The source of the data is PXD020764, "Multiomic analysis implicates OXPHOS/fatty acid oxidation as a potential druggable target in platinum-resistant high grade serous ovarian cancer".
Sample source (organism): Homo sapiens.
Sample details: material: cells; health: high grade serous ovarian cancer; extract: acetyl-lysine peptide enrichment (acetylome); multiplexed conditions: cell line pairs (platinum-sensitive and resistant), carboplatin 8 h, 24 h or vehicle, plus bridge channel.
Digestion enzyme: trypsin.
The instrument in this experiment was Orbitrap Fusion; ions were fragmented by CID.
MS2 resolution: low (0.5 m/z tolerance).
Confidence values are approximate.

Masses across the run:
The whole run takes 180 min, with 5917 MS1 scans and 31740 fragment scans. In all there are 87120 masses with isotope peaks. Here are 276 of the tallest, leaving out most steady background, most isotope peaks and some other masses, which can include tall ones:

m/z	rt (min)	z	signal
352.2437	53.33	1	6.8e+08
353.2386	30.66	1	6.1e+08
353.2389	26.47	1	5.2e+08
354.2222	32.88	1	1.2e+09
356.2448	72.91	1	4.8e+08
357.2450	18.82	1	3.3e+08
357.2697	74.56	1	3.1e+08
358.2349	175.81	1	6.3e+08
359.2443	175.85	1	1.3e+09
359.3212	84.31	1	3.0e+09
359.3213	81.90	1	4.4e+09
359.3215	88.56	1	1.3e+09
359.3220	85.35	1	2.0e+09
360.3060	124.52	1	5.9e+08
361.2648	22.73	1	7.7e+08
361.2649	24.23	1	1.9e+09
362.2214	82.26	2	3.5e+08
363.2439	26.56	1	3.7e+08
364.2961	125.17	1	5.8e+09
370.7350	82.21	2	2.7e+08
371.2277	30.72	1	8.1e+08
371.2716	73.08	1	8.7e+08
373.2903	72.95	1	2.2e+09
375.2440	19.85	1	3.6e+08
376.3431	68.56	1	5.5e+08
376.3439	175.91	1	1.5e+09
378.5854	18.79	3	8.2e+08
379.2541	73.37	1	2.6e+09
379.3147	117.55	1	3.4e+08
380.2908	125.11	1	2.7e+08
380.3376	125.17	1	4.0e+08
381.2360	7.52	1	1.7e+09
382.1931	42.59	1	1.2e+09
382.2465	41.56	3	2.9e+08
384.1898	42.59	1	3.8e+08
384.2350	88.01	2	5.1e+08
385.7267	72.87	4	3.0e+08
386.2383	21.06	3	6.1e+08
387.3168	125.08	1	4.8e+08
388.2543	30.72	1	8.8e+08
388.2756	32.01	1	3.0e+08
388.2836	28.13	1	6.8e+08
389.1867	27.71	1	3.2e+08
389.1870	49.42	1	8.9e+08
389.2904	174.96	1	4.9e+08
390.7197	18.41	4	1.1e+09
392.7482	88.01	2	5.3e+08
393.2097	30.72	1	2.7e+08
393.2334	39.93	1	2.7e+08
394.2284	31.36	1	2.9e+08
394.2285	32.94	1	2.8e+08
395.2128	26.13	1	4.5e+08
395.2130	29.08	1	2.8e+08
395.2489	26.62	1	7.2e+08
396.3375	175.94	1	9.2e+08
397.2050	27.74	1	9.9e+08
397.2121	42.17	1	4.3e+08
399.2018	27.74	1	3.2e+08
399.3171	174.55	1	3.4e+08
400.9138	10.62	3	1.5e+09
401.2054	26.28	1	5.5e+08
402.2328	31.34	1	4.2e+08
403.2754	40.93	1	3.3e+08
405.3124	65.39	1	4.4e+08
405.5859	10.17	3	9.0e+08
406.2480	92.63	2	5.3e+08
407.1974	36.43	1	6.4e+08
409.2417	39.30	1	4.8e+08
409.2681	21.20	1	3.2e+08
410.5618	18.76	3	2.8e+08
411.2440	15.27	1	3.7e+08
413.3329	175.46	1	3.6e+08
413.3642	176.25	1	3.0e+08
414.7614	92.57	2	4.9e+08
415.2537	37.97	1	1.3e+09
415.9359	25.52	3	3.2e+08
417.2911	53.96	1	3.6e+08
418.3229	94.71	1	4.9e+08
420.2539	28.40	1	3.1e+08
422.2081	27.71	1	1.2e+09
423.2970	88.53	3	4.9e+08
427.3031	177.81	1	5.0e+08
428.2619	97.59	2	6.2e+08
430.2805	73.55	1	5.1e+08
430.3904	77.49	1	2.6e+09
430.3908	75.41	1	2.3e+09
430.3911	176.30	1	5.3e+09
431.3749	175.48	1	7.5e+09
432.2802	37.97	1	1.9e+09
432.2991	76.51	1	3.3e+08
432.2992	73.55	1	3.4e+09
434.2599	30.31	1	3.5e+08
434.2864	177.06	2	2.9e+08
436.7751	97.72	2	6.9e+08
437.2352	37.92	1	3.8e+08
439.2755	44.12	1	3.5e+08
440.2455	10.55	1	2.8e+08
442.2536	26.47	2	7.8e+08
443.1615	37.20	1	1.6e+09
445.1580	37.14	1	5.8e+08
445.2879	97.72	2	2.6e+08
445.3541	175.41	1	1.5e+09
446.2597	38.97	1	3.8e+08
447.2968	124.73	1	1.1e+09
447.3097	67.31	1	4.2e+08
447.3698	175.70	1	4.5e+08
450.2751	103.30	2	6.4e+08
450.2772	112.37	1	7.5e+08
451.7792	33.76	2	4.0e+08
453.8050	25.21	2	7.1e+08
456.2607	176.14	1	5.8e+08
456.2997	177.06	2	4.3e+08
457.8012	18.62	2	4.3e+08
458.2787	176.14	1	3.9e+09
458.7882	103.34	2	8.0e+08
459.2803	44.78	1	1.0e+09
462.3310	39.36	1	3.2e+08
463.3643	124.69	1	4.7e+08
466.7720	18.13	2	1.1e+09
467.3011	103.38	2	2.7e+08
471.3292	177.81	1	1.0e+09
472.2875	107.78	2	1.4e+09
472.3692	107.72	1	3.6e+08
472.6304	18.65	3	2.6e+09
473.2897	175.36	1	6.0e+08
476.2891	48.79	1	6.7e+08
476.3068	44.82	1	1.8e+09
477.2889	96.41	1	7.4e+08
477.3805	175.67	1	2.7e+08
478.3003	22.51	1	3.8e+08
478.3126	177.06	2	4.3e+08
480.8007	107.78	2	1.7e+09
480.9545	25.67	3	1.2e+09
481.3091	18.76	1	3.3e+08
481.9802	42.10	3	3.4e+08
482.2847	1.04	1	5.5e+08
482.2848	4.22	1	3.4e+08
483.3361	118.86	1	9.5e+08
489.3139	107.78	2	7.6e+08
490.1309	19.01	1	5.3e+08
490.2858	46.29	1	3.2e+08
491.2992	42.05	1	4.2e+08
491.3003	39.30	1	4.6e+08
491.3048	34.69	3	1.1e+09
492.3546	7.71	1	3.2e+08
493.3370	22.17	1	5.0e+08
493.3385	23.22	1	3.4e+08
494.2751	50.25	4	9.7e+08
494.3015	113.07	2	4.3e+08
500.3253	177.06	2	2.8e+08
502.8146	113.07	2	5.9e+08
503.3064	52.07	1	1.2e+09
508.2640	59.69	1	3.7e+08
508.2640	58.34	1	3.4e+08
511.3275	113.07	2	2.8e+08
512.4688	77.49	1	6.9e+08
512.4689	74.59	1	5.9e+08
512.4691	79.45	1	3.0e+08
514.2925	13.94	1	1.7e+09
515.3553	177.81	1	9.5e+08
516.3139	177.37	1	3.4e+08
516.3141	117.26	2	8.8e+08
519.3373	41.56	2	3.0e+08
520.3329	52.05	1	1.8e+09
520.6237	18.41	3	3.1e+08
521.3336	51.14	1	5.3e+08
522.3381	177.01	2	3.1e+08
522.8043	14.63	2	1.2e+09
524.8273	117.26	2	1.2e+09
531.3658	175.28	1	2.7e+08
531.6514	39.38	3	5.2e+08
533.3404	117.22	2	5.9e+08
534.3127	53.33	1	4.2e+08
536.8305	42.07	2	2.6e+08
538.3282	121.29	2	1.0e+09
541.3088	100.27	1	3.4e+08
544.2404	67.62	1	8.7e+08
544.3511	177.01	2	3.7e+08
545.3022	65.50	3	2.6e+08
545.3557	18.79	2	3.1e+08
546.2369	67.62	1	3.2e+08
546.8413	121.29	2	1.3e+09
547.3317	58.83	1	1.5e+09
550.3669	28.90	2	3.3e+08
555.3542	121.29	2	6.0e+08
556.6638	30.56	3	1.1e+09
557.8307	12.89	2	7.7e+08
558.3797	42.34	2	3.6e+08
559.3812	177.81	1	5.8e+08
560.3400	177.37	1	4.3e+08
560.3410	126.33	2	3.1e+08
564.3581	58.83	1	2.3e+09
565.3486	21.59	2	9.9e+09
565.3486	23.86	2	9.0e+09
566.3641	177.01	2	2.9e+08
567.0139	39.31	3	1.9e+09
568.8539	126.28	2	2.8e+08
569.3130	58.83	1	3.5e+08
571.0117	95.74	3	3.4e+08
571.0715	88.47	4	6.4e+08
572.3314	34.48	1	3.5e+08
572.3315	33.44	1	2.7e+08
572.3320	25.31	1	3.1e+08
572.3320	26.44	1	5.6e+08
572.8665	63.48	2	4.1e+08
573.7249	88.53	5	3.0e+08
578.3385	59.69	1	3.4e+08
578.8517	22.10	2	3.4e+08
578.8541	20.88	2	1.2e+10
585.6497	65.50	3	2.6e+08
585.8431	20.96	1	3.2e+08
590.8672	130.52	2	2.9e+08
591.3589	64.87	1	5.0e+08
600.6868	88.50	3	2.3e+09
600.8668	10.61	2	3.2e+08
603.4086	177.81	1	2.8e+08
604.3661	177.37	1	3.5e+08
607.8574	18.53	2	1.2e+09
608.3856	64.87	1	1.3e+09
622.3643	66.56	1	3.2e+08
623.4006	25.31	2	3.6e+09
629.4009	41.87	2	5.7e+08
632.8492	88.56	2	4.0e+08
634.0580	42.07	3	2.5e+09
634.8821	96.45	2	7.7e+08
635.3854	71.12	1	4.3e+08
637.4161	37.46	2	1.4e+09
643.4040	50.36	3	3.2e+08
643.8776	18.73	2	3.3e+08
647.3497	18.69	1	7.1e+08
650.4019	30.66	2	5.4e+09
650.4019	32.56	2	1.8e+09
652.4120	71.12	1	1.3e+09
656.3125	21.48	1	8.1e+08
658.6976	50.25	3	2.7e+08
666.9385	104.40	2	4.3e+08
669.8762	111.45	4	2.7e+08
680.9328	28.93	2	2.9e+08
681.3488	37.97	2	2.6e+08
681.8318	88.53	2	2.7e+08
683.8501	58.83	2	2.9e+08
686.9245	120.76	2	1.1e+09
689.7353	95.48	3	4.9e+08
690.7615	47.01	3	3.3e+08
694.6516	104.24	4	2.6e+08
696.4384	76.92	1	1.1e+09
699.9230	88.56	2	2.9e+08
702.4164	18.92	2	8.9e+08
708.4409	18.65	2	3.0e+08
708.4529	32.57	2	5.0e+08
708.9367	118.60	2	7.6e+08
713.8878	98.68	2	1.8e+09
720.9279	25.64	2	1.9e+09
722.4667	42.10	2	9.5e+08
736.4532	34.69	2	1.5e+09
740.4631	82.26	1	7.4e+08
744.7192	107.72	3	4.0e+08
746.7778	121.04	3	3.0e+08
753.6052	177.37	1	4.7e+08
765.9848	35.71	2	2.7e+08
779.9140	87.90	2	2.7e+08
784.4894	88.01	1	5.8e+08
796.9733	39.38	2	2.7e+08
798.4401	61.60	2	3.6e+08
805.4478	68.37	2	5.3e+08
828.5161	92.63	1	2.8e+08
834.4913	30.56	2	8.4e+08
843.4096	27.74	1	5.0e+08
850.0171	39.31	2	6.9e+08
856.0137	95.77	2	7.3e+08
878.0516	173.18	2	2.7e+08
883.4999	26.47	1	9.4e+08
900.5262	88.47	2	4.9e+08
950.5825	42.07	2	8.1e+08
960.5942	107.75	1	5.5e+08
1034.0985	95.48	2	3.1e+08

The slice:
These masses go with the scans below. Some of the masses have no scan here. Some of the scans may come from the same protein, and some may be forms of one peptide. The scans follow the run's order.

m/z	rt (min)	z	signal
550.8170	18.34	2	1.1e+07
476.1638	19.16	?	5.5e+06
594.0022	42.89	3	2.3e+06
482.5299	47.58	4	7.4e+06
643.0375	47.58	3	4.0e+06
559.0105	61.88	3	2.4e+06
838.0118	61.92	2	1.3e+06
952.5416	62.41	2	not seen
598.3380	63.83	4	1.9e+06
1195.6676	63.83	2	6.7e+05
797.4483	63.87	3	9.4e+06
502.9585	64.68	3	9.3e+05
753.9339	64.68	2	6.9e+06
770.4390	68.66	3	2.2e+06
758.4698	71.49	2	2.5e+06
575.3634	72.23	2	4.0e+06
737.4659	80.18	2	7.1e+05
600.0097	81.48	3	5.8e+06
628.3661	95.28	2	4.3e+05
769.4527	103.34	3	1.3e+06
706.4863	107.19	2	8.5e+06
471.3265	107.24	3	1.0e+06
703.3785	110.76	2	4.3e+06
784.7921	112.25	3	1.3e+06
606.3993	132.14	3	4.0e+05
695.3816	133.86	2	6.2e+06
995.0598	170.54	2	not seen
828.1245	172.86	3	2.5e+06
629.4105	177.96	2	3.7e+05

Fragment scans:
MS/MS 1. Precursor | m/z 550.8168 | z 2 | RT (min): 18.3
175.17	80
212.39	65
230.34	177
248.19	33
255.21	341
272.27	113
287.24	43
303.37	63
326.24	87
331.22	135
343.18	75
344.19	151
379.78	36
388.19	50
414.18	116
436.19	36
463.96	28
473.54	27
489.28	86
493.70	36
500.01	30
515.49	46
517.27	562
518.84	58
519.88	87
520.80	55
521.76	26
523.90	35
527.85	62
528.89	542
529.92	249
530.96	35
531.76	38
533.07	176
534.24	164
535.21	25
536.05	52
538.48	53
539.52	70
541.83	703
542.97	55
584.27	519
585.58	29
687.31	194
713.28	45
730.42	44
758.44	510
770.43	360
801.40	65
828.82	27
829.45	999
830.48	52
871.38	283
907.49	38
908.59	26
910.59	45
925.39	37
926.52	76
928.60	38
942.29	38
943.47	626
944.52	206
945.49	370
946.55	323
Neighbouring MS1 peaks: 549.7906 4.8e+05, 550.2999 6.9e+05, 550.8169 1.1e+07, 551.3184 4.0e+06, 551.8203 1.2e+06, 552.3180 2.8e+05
Peak labels: 175.17 = y(1) +R | 272.27 = y(2) +P | 343.18 = y(3) +A | 414.18 = y(4) +A | 584.27 = y(5) +K[+42.0106] | 770.43 = y(7) +GE | 331.22 = b(1) +[+229.1629]-T | 388.19 = b(2) +G | 517.27 = b(3) +E | 687.31 = b(4) +K[+42.0106] | 344.19 = b(4)(2+) | 758.44 = b(5) +A | 829.45 = b(6) +A | 926.52 = b(7) +P | 326.24 = y(3)-17 | 489.28 = a(3) | 730.42 = a(5) | 541.83 = prec-18(2+) | 830.48 = b(6) M+1
Shortlist:
* [+229.1629]-TGEK[+42.0106]AAPR, confident
Source protein: Histone-lysine N-methyltransferase 2C (KMT2C, Q8NEZ4)

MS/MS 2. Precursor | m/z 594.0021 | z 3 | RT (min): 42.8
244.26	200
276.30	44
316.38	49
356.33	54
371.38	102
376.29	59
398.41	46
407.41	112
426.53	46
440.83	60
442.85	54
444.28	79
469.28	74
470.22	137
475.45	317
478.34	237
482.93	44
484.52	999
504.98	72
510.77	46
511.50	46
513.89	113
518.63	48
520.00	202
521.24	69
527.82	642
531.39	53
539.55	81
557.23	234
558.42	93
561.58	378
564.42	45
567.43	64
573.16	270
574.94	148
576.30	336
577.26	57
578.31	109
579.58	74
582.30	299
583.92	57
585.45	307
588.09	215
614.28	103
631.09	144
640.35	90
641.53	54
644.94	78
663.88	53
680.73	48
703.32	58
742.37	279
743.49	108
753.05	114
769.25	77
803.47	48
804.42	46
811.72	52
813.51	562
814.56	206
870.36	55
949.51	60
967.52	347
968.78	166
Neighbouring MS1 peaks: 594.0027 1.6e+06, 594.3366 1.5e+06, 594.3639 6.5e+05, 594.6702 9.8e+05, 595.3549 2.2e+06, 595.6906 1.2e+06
Peak labels: 470.22 = y(4) | 640.35 = y(5) +K[+42.0106] | 870.36 = y(7) +TE | 967.52 = y(8) +P | 484.52 = y(8)(2+) | 520.00 = y(9)(2+) +A | 583.92 = y(10)(2+) +Q | 444.28 = b(2) +[+229.1629]-IT | 557.23 = b(3) +I | 614.28 = b(4) +G | 742.37 = b(5) +Q | 813.51 = b(6) +A | 407.41 = b(6)(2+) | 753.05 = b(12)(2+) | 803.47 = b(13)(2+) +T | 949.51 = y(8)-18 | 475.45 = y(8)-18(2+) | 574.94 = y(10)-18(2+) | 588.09 = prec-18(3+) | 558.42 = b(3) M+1 | 743.49 = b(5) M+1 | 814.56 = b(6) M+1
Shortlist:
* [+229.1629]-ITIGQAPTEK[+42.0106]GHTR, confident
Source protein: C-1-tetrahydrofolate synthase, cytoplasmic (MTHFD1, P11586)

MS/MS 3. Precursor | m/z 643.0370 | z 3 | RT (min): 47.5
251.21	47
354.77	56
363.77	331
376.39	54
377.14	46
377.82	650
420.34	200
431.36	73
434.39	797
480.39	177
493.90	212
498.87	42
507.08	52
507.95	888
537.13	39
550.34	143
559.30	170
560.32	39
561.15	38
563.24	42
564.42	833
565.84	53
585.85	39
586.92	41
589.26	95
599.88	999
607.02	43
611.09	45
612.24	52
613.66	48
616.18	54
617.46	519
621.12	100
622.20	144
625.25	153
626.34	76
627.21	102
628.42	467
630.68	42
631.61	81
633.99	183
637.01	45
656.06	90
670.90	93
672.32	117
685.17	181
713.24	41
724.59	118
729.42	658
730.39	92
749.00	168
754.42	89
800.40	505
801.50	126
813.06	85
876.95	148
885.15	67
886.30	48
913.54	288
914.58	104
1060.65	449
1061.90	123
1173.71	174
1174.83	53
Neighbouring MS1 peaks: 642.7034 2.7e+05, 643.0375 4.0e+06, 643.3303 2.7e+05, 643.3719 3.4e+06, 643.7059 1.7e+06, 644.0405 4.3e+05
Peak labels: 431.36 = y(3) +QQR | 559.30 = y(4) +Q | 672.32 = y(5) +L | 729.42 = y(6) +G | 800.40 = y(7) +A | 913.54 = y(8) +L | 1060.65 = y(9) +F | 1173.71 = y(10) +L | 656.06 = y(11)(2+) +H | 724.59 = y(12)(2+) +H | 480.39 = b(2) +[+229.1629]-LH | 617.46 = b(3) +H | 754.42 = b(4) +H | 377.82 = b(4)(2+) | 434.39 = b(5)(2+) +L | 507.95 = b(6)(2+) +F | 564.42 = b(7)(2+) +L | 599.88 = b(8)(2+) +A | 628.42 = b(9)(2+) +G | 685.17 = b(10)(2+) +L | 749.00 = b(11)(2+) +Q | 813.06 = b(12)(2+) +Q | 876.95 = b(13)(2+) +Q | 560.32 = y(4) M+1 | 730.39 = y(6) M+1 | 801.50 = y(7) M+1 | 914.58 = y(8) M+1 | 1174.83 = y(10) M+1
Shortlist:
* [+229.1629]-LHHHLFLAGLQQQR, confident
Source protein: Histone deacetylase 7 (HDAC7, Q8WUI4)

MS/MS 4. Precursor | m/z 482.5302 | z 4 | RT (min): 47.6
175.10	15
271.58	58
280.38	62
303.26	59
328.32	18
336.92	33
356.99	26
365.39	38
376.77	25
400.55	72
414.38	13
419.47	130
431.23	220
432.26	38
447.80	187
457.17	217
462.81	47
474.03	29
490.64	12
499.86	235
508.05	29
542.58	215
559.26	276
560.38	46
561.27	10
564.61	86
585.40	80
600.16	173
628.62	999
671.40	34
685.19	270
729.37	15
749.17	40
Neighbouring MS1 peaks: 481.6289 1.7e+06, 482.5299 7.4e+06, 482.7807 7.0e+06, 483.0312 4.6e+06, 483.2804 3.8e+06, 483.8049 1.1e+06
The same neutral mass as scan 3, in a different charge state and at about the same time. Shared peaks include scan 3's b(7)(2+), b(8)(2+), b(9)(2+), b(10)(2+), b(11)(2+), y(3), y(4) and y(6).
Peak labels: 175.10 = y(1) +R | 303.26 = y(2) +Q | 431.23 = y(3) +Q | 559.26 = y(4) +Q | 280.38 = y(4)(2+) | 336.92 = y(5)(2+) +L | 729.37 = y(6) +G | 365.39 = y(6)(2+) | 508.05 = b(6)(2+) | 564.61 = b(7)(2+) +L | 600.16 = b(8)(2+) +A | 628.62 = b(9)(2+) +G | 419.47 = b(9)(3+) | 685.19 = b(10)(2+) +L | 749.17 = b(11)(2+) +Q | 499.86 = b(11)(3+) | 542.58 = b(12)(3+) +Q | 457.17 = y(8)(2+) or b(10)(3+) | 432.26 = y(3) M+1 | 560.38 = y(4) M+1
Shortlist:
* [+229.1629]-LHHHLFLAGLQQQR, confident
Source protein: Histone deacetylase 7 (HDAC7, Q8WUI4)

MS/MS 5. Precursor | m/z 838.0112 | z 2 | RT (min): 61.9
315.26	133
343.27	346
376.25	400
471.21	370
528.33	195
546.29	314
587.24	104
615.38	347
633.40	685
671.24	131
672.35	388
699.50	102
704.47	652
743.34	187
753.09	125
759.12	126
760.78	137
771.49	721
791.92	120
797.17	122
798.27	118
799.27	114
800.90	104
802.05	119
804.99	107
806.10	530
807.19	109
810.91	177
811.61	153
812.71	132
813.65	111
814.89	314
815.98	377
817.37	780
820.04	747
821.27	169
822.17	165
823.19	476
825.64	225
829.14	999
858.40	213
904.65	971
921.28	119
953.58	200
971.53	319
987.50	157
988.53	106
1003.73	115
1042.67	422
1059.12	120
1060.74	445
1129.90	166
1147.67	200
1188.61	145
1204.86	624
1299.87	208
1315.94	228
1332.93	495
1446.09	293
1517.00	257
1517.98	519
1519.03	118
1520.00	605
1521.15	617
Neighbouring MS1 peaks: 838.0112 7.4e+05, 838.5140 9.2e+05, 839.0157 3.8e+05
Peak labels: 376.25 = y(1) +K[+229.1629] | 546.29 = y(2) +K[+42.0106] | 633.40 = y(3) +S | 704.47 = y(4) +A | 817.37 = y(5) +L | 904.65 = y(6) +S | 1003.73 = y(7) +V | 1060.74 = y(8) +G | 1147.67 = y(9) +S | 1204.86 = y(10) +G | 1332.93 = y(11) +Q | 343.27 = b(1) +[+229.1629]-L | 471.21 = b(2) +Q | 528.33 = b(3) +G | 615.38 = b(4) +S | 672.35 = b(5) +G | 771.49 = b(6) +V | 858.40 = b(7) +S | 971.53 = b(8) +L | 1042.67 = b(9) +A | 1299.87 = b(11) +SK[+42.0106] | 953.58 = b(8)-18 | 315.26 = a(1) | 587.24 = a(4) | 829.14 = prec-18(2+)
Shortlist:
* [+229.1629]-LQGSGVSLASK[+42.0106]K[+229.1629], confident
Source protein: Neuroblast differentiation-associated protein AHNAK (AHNAK, Q09666)

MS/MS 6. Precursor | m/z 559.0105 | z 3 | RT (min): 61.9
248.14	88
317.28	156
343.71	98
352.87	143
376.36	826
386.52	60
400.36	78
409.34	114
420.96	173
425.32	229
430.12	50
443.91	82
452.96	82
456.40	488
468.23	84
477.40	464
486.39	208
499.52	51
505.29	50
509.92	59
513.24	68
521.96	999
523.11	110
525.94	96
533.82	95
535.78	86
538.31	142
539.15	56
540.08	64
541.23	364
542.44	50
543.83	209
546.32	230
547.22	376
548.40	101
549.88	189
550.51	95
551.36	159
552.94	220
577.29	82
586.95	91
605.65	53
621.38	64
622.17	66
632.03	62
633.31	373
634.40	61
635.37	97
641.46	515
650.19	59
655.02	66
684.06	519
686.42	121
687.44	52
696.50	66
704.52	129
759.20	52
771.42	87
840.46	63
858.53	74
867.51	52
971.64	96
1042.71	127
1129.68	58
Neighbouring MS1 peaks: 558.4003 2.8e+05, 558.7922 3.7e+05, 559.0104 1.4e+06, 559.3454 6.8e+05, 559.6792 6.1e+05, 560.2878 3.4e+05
Same neutral mass as scan 5, in a different charge state and at about the same time. The peaks in common include that scan's b(6), b(7), b(8), b(9), y(1), y(2), y(3) and y(4).
Peak labels: 376.36 = y(1) +K[+229.1629] | 546.32 = y(2) +K[+42.0106] | 633.31 = y(3) +S | 317.28 = y(3)(2+) | 704.52 = y(4) +A | 352.87 = y(4)(2+) | 409.34 = y(5)(2+) +L | 452.96 = y(6)(2+) +S | 771.42 = b(6) | 386.52 = b(6)(2+) | 858.53 = b(7) +S | 971.64 = b(8) +L | 486.39 = b(8)(2+) | 1042.71 = b(9) +A | 521.96 = b(9)(2+) | 1129.68 = b(10) +S | 686.42 = y(4)-18 | 443.91 = y(6)-18(2+) | 840.46 = b(7)-18 | 420.96 = b(7)-18(2+) | 477.40 = b(8)-18(2+) | 641.46 = b(11)-18(2+) | 634.40 = y(3) M+1
Shortlist:
* [+229.1629]-LQGSGVSLASK[+42.0106]K[+229.1629], confident
Source protein: Neuroblast differentiation-associated protein AHNAK (AHNAK, Q09666)

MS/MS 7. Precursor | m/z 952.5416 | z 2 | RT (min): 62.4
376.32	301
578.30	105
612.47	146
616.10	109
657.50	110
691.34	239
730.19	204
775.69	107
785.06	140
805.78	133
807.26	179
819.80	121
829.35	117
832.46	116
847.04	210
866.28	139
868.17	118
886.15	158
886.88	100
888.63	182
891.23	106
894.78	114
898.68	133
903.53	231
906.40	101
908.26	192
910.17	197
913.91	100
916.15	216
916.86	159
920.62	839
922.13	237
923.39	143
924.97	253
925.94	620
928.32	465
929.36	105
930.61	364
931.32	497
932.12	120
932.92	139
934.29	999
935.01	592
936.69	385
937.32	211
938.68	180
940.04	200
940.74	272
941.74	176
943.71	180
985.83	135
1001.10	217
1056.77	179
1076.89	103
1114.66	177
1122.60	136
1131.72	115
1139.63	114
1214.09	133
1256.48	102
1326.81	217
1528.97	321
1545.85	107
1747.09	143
Peak labels: 376.32 = y(1) +K[+229.1629] | 578.30 = y(3) +SD | 691.34 = y(4) +L | 903.53 = y(6) +LV | 1545.85 = y(11) | 616.10 = b(3) +[+229.1629]-EQE | 730.19 = b(4) +N | 1114.66 = b(7) +K[+42.0106]TL | 1326.81 = b(9) +VL | 1528.97 = b(11) +SD | 943.71 = prec-18(2+)
Shortlist:
* [+229.1629]-EQENK[+42.0106]TLVLSDK[+229.1629], probable
Source protein: Histone-lysine N-methyltransferase 2C (KMT2C, Q8NEZ4)

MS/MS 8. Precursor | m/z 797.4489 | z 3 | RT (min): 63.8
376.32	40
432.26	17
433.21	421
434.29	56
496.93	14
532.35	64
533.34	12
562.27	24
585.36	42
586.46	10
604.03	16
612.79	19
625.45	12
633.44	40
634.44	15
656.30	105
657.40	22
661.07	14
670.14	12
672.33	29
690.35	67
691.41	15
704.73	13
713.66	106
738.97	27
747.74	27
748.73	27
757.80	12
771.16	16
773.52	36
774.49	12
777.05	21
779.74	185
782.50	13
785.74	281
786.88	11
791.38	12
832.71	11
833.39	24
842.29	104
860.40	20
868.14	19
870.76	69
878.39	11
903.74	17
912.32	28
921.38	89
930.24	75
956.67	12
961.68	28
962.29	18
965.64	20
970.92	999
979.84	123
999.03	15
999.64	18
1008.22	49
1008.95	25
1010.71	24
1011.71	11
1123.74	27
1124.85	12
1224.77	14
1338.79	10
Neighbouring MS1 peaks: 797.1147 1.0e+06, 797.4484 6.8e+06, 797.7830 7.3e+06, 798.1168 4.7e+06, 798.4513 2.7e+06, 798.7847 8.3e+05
Peak labels: 376.32 = y(1) +K[+229.1629] | 433.21 = y(2) +G | 532.35 = y(3) +V | 633.44 = y(4) +T | 690.35 = y(5) +G | 585.36 = b(3) +[+229.1629]-NLQ | 656.30 = b(4) +A | 1010.71 = b(7) +PSK[+42.0106] | 1123.74 = b(8) +L | 562.27 = b(8)(2+) | 713.66 = b(11)(2+) +TNS | 930.24 = b(16)(2+) | 979.84 = b(17)(2+) +V | 1008.22 = b(18)(2+) +G | 672.33 = y(5)-18 | 773.52 = y(6)-18 | 842.29 = b(14)-18(2+) or b(14)-17(2+) | 921.38 = b(16)-18(2+) or b(16)-17(2+) | 970.92 = b(17)-18(2+) or b(17)-17(2+) | 434.29 = y(2) M+1 | 533.34 = y(3) M+1 | 586.46 = b(3) M+1 | 634.44 = y(4) M+1 | 657.40 = b(4) M+1 | 691.41 = y(5) M+1 | 774.49 = y(6)-18 M+1 | 1011.71 = b(7) M+1 | 1124.85 = b(8) M+1
Shortlist:
* [+229.1629]-NLQAPSK[+42.0106]LTNSSSTGTVGK[+229.1629], confident
Source protein: Ubinuclein-2 (UBN2, Q6ZU65)

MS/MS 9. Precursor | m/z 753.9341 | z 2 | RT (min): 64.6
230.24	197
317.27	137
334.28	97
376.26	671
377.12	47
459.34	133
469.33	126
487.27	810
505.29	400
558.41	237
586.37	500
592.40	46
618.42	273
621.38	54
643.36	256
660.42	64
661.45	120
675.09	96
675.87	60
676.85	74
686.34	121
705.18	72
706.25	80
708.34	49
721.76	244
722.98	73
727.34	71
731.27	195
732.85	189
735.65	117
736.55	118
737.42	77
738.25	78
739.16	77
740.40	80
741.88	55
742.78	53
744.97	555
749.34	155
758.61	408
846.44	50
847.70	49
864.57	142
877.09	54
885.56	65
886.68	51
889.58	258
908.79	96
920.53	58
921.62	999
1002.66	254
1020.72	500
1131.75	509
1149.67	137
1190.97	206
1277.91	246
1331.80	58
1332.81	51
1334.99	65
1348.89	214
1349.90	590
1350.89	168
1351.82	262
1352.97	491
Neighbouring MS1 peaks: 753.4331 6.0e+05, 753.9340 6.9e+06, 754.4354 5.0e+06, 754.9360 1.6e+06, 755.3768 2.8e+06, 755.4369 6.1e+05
Peak labels: 376.26 = y(1) +K[+229.1629] | 505.29 = y(2) +E | 618.42 = y(3) +L | 749.34 = y(4) +M | 864.57 = y(5) +D | 921.62 = y(6) +G | 1020.72 = y(7) +V | 1190.97 = y(8) +K[+42.0106] | 317.27 = b(1) +[+229.1629]-S | 487.27 = b(2) +K[+42.0106] | 586.37 = b(3) +V | 643.36 = b(4) +G | 758.61 = b(5) +D | 889.58 = b(6) +M | 1002.66 = b(7) +L | 1131.75 = b(8) +E | 846.44 = y(5)-18 | 847.70 = y(5)-17 | 469.33 = b(2)-18 | 740.40 = b(5)-18 | 459.34 = a(2) | 558.41 = a(3) | 744.97 = prec-18(2+) | 377.12 = y(1) M+1
Shortlist:
* [+229.1629]-SK[+42.0106]VGDMLEK[+229.1629], confident
Source protein: PCI domain-containing protein 2 (PCID2, Q5JVF3)

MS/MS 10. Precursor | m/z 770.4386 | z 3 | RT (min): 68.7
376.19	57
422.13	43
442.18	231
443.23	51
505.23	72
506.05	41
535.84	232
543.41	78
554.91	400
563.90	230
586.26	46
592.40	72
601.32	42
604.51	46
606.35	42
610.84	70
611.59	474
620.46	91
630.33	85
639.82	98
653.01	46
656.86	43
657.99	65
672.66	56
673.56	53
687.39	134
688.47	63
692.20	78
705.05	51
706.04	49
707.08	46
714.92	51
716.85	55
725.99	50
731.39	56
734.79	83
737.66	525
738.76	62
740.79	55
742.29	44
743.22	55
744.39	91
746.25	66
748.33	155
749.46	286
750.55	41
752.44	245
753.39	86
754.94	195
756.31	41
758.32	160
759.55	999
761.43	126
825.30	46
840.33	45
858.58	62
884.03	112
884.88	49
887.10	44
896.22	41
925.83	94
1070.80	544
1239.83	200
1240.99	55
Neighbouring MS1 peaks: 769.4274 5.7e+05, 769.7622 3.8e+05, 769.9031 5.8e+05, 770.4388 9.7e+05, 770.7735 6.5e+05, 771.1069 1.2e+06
Peak labels: 442.18 = y(3) +PK[+42.0106]R | 543.41 = y(4) +T | 630.33 = y(5) +S | 758.32 = y(6) +Q | 1070.80 = y(9) +PQS | 535.84 = y(9)(2+) | 592.40 = y(10)(2+) +L | 586.26 = b(4) | 687.39 = b(5) +T | 563.90 = b(9)(2+) | 1239.83 = b(10) +L | 620.46 = b(10)(2+) | 884.03 = b(15)(2+) | 554.91 = b(9)-18(2+) | 611.59 = b(10)-18(2+) | 925.83 = b(16)-18(2+) | 443.23 = y(3) M+1 | 688.47 = b(5) M+1 | 1240.99 = b(10) M+1
Shortlist:
* [+229.1629]-TIAATPIQTLPQSQSTPK[+42.0106]R, confident
Source protein: POU domain, class 2, transcription factor 1 (POU2F1, P14859)

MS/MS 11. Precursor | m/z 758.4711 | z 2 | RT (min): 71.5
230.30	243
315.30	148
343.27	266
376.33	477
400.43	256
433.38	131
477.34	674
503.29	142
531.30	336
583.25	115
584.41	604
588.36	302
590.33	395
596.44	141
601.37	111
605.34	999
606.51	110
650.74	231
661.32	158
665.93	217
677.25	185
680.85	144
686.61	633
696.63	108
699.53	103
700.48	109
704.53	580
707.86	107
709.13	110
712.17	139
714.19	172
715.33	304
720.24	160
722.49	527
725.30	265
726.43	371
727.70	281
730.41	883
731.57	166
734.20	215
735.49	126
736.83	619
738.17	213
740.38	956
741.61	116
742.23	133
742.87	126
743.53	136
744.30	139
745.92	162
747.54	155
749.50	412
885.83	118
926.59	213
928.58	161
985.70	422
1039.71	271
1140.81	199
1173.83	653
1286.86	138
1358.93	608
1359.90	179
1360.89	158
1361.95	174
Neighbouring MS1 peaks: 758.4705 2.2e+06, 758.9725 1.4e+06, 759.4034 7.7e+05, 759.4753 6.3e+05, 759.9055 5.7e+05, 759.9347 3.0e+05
Peak labels: 376.33 = y(1) +K[+229.1629] | 477.34 = y(2) +T | 590.33 = y(3) +I | 928.58 = y(6) +K[+42.0106]PA | 985.70 = y(7) +G | 1173.83 = y(9) +GM | 343.27 = b(1) +[+229.1629]-I | 400.43 = b(2) +G | 531.30 = b(3) +M | 588.36 = b(4) +G | 926.59 = b(7) +K[+42.0106]PA | 1039.71 = b(8) +I | 1140.81 = b(9) +T | 315.30 = a(1) | 503.29 = a(3) | 749.50 = prec-18(2+)
Shortlist:
* [+229.1629]-IGMGK[+42.0106]PAITK[+229.1629], confident
Source protein: Histone-lysine N-methyltransferase 2C (KMT2C, Q8NEZ4)

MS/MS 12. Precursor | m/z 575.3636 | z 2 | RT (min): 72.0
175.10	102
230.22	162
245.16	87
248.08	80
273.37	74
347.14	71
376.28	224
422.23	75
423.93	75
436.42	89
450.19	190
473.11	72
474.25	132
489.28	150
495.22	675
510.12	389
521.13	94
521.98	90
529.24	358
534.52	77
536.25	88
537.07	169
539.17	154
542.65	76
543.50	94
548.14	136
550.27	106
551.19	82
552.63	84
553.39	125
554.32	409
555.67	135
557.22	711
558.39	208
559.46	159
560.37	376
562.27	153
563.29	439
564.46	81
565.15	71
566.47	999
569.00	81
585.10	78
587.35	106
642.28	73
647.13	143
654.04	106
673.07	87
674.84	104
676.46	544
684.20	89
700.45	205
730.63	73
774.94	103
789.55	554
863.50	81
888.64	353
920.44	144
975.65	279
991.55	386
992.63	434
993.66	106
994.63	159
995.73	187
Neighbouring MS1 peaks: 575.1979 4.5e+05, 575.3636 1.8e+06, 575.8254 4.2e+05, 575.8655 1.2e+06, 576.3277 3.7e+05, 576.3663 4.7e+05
Peak labels: 175.10 = y(1) +R | 474.25 = y(4) +IVS | 587.35 = y(5) +I | 700.45 = y(6) +L | 863.50 = y(7) +Y | 450.19 = b(2) +[+229.1629]-GY | 563.29 = b(3) +L | 676.46 = b(4) +I | 789.55 = b(5) +I | 888.64 = b(6) +V | 975.65 = b(7) +S | 245.16 = y(2)-17 | 422.23 = a(2) | 566.47 = prec-18(2+) | 564.46 = b(3) M+1
Shortlist:
* [+229.1629]-GYLIIVSR, confident
Source protein: Vacuolar protein sorting-associated protein 11 homolog (VPS11, Q9H270)

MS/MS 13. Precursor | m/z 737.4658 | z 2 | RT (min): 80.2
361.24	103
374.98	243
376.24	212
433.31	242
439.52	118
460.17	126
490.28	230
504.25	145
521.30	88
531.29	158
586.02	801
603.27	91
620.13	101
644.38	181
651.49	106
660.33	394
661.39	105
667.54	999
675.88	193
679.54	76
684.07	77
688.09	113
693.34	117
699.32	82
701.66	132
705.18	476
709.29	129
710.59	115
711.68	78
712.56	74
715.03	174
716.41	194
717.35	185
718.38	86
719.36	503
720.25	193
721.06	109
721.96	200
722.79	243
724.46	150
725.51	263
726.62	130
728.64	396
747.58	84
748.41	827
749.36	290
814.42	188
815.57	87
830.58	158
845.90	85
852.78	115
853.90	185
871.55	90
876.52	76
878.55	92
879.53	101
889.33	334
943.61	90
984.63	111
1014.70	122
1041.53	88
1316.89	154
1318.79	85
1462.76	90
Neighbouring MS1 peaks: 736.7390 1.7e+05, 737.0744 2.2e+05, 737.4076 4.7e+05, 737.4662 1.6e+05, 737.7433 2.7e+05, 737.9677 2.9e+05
Peak labels: 376.24 = y(1) +K[+229.1629] | 490.28 = y(2) +N | 603.27 = y(3) +I | 660.33 = y(4) +G | 830.58 = y(5) +K[+42.0106] | 943.61 = y(6) +L | 1014.70 = y(7) +A | 361.24 = b(1) +[+229.1629]-M | 460.17 = b(2) +V | 531.29 = b(3) +A | 644.38 = b(4) +L | 814.42 = b(5) +K[+42.0106] | 871.55 = b(6) +G | 984.63 = b(7) +I | 728.64 = prec-18(2+) | 661.39 = y(4) M+1 | 815.57 = b(5) M+1
Shortlist:
* [+229.1629]-MVALK[+42.0106]GINK[+229.1629], confident
Source protein: Histone-lysine N-methyltransferase 2C (KMT2C, Q8NEZ4)

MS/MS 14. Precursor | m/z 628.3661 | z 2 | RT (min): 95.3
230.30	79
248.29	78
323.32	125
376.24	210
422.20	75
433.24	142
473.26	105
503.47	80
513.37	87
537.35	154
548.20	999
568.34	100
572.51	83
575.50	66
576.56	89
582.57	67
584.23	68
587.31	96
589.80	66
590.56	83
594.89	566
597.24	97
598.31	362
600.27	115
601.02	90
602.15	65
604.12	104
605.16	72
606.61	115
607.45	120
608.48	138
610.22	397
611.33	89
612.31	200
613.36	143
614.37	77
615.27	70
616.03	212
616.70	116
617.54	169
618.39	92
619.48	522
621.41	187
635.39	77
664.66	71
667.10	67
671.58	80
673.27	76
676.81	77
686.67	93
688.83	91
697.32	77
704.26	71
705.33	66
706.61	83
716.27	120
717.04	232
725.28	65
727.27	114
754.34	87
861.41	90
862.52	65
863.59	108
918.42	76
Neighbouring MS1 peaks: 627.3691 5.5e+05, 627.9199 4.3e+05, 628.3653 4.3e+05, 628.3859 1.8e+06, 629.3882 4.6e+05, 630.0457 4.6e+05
Peak labels: none made
Shortlist: no reliable match

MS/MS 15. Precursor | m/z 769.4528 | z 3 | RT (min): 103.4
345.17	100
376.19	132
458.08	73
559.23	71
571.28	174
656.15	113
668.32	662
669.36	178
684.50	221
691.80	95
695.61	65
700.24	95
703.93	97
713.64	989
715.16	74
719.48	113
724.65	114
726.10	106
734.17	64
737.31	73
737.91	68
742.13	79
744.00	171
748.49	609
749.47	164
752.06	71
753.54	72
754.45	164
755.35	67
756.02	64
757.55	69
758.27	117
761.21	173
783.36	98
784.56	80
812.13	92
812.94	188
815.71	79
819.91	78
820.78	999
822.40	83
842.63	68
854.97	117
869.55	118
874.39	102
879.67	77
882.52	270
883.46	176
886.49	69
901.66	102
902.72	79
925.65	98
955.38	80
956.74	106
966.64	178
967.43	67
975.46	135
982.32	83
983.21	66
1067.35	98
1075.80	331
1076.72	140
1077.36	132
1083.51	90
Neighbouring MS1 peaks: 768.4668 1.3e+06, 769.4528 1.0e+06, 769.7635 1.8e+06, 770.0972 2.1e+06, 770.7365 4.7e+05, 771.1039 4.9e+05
Peak labels: none made
Shortlist: no reliable match

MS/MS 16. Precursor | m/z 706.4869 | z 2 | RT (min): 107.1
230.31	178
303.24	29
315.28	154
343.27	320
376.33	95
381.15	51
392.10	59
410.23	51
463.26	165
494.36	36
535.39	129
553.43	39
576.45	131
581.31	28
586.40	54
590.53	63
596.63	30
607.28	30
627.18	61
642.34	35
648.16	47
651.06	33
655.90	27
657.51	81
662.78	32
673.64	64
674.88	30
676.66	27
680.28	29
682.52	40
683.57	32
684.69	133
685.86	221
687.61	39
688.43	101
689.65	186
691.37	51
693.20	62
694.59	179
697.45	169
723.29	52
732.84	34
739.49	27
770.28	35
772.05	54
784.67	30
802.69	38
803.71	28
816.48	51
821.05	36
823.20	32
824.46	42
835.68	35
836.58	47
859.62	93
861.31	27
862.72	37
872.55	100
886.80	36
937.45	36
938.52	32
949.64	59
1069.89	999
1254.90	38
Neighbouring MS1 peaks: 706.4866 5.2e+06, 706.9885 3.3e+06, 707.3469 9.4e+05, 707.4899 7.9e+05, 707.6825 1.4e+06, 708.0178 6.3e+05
Peak labels: 376.33 = y(1) +K[+229.1629] | 463.26 = y(2) +S | 576.45 = y(3) +I | 689.65 = y(4) +L | 859.62 = y(5) +K[+42.0106] | 1069.89 = y(7) +PI | 343.27 = b(1) +[+229.1629]-I | 553.43 = b(3) +PI | 836.58 = b(5) +K[+42.0106]L | 949.64 = b(6) +I | 315.28 = a(1) | 535.39 = b(3)-18 or y(7)(2+) | 697.45 = prec-18(2+)
Shortlist:
* [+229.1629]-IPIK[+42.0106]LISK[+229.1629], confident
Source protein: E3 ubiquitin-protein ligase Hakai (CBLL1, Q75N03)

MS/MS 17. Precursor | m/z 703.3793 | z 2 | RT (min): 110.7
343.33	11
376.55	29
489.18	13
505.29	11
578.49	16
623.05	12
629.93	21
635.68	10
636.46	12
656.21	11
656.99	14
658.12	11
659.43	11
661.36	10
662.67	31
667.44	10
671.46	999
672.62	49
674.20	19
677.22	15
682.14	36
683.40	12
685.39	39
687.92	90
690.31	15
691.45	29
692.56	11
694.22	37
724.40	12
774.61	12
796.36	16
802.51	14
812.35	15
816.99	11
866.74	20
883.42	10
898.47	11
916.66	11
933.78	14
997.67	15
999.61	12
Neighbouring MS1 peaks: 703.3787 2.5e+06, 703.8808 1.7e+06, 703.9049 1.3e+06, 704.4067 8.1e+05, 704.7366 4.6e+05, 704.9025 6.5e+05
Peak labels: 694.22 = prec-18(2+)
Shortlist:
* [+229.1629]-LM[+15.9949]NFFVFSR, probable
Source protein: Mesoderm-specific transcript homolog protein (MEST, Q5EB52)

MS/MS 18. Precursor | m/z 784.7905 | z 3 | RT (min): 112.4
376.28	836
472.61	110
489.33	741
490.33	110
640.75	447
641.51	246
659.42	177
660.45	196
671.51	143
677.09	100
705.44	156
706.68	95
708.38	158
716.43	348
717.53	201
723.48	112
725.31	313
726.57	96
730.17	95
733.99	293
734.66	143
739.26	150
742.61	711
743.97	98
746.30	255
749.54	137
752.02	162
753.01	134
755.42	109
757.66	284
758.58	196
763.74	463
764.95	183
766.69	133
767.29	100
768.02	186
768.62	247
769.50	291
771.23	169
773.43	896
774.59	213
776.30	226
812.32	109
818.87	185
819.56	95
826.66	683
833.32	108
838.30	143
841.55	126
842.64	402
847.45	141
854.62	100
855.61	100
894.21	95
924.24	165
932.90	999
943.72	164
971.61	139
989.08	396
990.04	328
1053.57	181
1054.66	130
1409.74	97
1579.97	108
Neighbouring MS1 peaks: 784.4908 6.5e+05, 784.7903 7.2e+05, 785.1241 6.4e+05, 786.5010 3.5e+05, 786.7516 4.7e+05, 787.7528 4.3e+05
Peak labels: 376.28 = y(1) +K[+229.1629] | 489.33 = y(2) +L | 659.42 = y(3) +K[+42.0106] | 716.43 = y(4) +G | 773.43 = y(5) +G | 943.72 = y(7) +GL | 757.66 = y(12)(2+) | 841.55 = y(14)(2+) +AP | 671.51 = b(4) | 1053.57 = b(8) | 640.75 = b(10)(2+) +NL | 1409.74 = b(11) +E | 705.44 = b(11)(2+) | 733.99 = b(12)(2+) +G | 1579.97 = b(13) +L | 818.87 = b(14)(2+) +G | 847.45 = b(15)(2+) +G | 932.90 = b(16)(2+) +K[+42.0106] | 989.08 = b(17)(2+) +L | 490.33 = y(2) M+1 | 717.53 = y(4) M+1 | 774.59 = y(5) M+1
Shortlist:
* [+229.1629]-VNVEAPDVNLEGLGGK[+42.0106]LK[+229.1629], confident
Source protein: Neuroblast differentiation-associated protein AHNAK (AHNAK, Q09666)

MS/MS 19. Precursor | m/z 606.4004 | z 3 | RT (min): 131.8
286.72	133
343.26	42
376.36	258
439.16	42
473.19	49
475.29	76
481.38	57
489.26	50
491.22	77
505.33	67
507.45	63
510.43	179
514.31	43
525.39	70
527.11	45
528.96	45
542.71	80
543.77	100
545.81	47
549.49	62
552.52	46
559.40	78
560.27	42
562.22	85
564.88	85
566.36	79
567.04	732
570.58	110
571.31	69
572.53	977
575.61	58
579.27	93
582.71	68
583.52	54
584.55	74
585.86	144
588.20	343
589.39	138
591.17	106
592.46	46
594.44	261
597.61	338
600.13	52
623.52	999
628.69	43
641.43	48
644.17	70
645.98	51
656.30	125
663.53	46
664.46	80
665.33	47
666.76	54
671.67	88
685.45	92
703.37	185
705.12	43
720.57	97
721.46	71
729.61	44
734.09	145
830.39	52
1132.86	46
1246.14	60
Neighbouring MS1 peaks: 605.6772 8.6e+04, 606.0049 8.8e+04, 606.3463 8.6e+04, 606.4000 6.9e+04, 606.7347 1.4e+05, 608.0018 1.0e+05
Peak labels: 376.36 = y(1) +K[+229.1629] | 475.29 = y(2) +V | 572.53 = y(3) +P | 286.72 = y(3)(2+) | 685.45 = y(4) +L | 481.38 = y(6)(2+) +YL | 594.44 = y(8)(2+) +LI | 510.43 = b(6)(2+) | 1132.86 = b(7) +L | 567.04 = b(7)(2+) | 623.52 = b(8)(2+) +L
Shortlist:
* [+229.1629]-RMILIYLLPVK[+229.1629], confident
Source protein: PCI domain-containing protein 2 (PCID2, Q5JVF3)

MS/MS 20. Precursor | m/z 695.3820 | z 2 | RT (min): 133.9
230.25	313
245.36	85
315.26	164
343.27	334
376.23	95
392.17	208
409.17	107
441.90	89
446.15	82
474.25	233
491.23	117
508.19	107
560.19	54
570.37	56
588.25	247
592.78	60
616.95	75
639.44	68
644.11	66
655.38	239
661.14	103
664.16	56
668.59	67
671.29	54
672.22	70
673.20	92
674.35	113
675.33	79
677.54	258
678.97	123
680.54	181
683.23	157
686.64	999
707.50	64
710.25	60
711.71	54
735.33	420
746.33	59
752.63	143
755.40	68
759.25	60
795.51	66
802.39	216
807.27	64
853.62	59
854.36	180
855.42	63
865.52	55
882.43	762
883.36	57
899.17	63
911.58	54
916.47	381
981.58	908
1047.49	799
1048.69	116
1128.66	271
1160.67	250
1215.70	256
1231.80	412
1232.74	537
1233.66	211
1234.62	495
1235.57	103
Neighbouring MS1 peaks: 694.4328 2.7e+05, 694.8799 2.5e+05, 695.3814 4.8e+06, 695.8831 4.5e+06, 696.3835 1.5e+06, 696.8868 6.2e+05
Peak labels: 409.17 = y(3) +FSR | 508.19 = y(4) +V | 655.38 = y(5) +F | 802.39 = y(6) +F | 916.47 = y(7) +N | 1047.49 = y(8) +M | 343.27 = b(1) +[+229.1629]-L | 474.25 = b(2) +M | 588.25 = b(3) +N | 735.33 = b(4) +F | 882.43 = b(5) +F | 981.58 = b(6) +V | 1128.66 = b(7) +F | 1215.70 = b(8) +S | 392.17 = y(3)-17 | 491.23 = y(4)-17 | 570.37 = b(3)-18 | 865.52 = b(5)-17 | 315.26 = a(1) | 446.15 = a(2) | 560.19 = a(3) | 707.50 = a(4) | 686.64 = prec-18(2+) | 883.36 = b(5) M+1
Shortlist:
* [+229.1629]-LMNFFVFSR, confident
Source protein: Mesoderm-specific transcript homolog protein (MEST, Q5EB52)

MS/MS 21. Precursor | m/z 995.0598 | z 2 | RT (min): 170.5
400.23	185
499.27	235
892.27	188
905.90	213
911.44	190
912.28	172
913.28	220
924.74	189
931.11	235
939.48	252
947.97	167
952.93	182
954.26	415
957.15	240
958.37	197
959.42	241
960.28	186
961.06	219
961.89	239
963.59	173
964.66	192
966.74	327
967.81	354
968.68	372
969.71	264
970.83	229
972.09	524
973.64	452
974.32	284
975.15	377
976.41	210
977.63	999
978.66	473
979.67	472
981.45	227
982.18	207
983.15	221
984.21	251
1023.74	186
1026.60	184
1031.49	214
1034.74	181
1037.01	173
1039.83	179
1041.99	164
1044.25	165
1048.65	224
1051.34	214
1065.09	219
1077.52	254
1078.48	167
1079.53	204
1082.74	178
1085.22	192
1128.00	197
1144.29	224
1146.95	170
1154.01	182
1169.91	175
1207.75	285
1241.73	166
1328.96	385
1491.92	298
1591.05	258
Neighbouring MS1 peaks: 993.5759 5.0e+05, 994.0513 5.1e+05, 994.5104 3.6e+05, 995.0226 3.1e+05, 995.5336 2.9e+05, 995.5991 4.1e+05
Peak labels: none made
Shortlist: unknown

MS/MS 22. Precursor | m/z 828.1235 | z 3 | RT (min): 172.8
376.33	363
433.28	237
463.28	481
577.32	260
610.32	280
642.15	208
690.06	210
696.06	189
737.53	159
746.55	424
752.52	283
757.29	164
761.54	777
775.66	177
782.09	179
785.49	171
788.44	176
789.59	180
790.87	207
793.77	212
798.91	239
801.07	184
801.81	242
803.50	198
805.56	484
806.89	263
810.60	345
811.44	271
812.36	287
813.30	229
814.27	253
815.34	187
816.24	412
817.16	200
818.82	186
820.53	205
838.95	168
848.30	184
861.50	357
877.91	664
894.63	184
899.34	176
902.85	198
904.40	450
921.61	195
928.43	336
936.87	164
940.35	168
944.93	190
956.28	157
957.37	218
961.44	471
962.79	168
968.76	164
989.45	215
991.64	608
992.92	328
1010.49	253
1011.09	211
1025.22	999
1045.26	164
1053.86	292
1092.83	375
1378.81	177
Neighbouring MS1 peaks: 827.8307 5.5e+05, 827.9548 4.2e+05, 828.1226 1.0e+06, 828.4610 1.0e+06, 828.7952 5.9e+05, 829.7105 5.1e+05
Peak labels: 376.33 = y(1) +K[+229.1629] | 463.28 = y(2) +S | 820.53 = y(5) +PLF | 991.64 = y(7) +NG | 696.06 = y(12)(2+) | 761.54 = y(13)(2+) +M | 961.44 = b(6) | 1092.83 = b(7) +M | 1378.81 = b(11) | 690.06 = b(11)(2+) | 746.55 = b(12)(2+) +I | 1010.49 = b(17)(2+) | 737.53 = b(12)-18(2+) | 1045.26 = b(18)-18(2+) | 610.32 = y(3) or y(9)(2+) | 803.50 = b(13)(2+) or y(5)-17 | 928.43 = y(16)(2+) or b(16)-18(2+)
Shortlist:
* [+229.1629]-WVLYGLMGGGDINGPLFSK[+229.1629], confident
Source protein: Quinone oxidoreductase PIG3 (TP53I3, Q53FA7)

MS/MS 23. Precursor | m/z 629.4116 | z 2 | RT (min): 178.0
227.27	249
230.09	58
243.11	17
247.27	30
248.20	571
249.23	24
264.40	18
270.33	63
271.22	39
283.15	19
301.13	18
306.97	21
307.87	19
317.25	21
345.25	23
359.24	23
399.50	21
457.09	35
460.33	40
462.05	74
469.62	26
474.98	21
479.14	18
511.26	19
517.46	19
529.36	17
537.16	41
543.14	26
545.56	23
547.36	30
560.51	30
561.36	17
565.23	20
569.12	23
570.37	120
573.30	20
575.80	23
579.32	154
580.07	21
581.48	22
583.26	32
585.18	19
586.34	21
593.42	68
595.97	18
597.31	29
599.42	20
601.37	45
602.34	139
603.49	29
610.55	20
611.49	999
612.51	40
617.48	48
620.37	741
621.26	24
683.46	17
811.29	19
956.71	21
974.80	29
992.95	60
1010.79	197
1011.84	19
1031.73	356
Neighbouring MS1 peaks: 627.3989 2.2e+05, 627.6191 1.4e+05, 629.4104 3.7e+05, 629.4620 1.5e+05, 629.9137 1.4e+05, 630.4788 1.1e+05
Peak labels: none made
Shortlist: not identified

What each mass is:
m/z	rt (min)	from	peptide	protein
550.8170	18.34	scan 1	[+229.1629]-TGEK[+42.0106]AAPR	KMT2C
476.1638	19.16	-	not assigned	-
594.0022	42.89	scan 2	[+229.1629]-ITIGQAPTEK[+42.0106]GHTR	MTHFD1
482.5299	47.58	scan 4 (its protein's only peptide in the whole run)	[+229.1629]-LHHHLFLAGLQQQR	HDAC7 (rests on one peptide)
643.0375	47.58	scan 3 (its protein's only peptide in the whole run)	[+229.1629]-LHHHLFLAGLQQQR	HDAC7 (rests on one peptide)
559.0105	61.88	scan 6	[+229.1629]-LQGSGVSLASK[+42.0106]K[+229.1629]	AHNAK
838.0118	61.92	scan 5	[+229.1629]-LQGSGVSLASK[+42.0106]K[+229.1629]	AHNAK
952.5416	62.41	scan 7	[+229.1629]-EQENK[+42.0106]TLVLSDK[+229.1629]	KMT2C
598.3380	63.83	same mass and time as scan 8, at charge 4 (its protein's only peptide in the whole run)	[+229.1629]-NLQAPSK[+42.0106]LTNSSSTGTVGK[+229.1629]	UBN2 (rests on one peptide)
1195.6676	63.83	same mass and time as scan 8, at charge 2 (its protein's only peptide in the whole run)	[+229.1629]-NLQAPSK[+42.0106]LTNSSSTGTVGK[+229.1629]	UBN2 (rests on one peptide)
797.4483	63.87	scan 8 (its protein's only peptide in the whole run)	[+229.1629]-NLQAPSK[+42.0106]LTNSSSTGTVGK[+229.1629]	UBN2 (rests on one peptide)
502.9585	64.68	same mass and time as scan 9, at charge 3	[+229.1629]-SK[+42.0106]VGDMLEK[+229.1629]	PCID2
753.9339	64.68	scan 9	[+229.1629]-SK[+42.0106]VGDMLEK[+229.1629]	PCID2
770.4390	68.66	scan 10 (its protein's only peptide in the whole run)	[+229.1629]-TIAATPIQTLPQSQSTPK[+42.0106]R	POU2F1 (rests on one peptide)
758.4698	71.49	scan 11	[+229.1629]-IGMGK[+42.0106]PAITK[+229.1629]	KMT2C
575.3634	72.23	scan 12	[+229.1629]-GYLIIVSR	VPS11
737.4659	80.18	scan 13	[+229.1629]-MVALK[+42.0106]GINK[+229.1629]	KMT2C
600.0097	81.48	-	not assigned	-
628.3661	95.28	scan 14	not assigned	-
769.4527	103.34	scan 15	not assigned	-
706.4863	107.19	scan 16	[+229.1629]-IPIK[+42.0106]LISK[+229.1629]	CBLL1
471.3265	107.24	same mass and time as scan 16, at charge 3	[+229.1629]-IPIK[+42.0106]LISK[+229.1629]	CBLL1
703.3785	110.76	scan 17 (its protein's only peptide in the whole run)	[+229.1629]-LM[+15.9949]NFFVFSR	MEST (rests on one peptide)
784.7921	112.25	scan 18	[+229.1629]-VNVEAPDVNLEGLGGK[+42.0106]LK[+229.1629]	AHNAK
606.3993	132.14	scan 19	[+229.1629]-RMILIYLLPVK[+229.1629]	PCID2
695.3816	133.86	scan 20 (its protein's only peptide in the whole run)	[+229.1629]-LMNFFVFSR	MEST (rests on one peptide)
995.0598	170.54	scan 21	not assigned	-
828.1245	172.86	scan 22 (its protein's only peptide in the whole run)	[+229.1629]-WVLYGLMGGGDINGPLFSK[+229.1629]	TP53I3 (rests on one peptide)
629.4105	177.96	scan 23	not assigned	-

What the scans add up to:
- Scans 1, 7, 11 and 13: 4 peptides of Histone-lysine N-methyltransferase 2C (KMT2C, Q8NEZ4). These scans cover residues 823-832, 2798-2809, 3101-3109 and 3857-3864 of its 4911 residues.
- Scans 5, 6 and 18: 2 peptides of Neuroblast differentiation-associated protein AHNAK (AHNAK, Q09666). These scans cover residues 664-681 and 5848-5859 of its 5890 residues.
- Scans 9 and 19: 2 peptides of PCI domain-containing protein 2 (PCID2, Q5JVF3). These scans cover residues 132-140 and 249-259 of its 399 residues.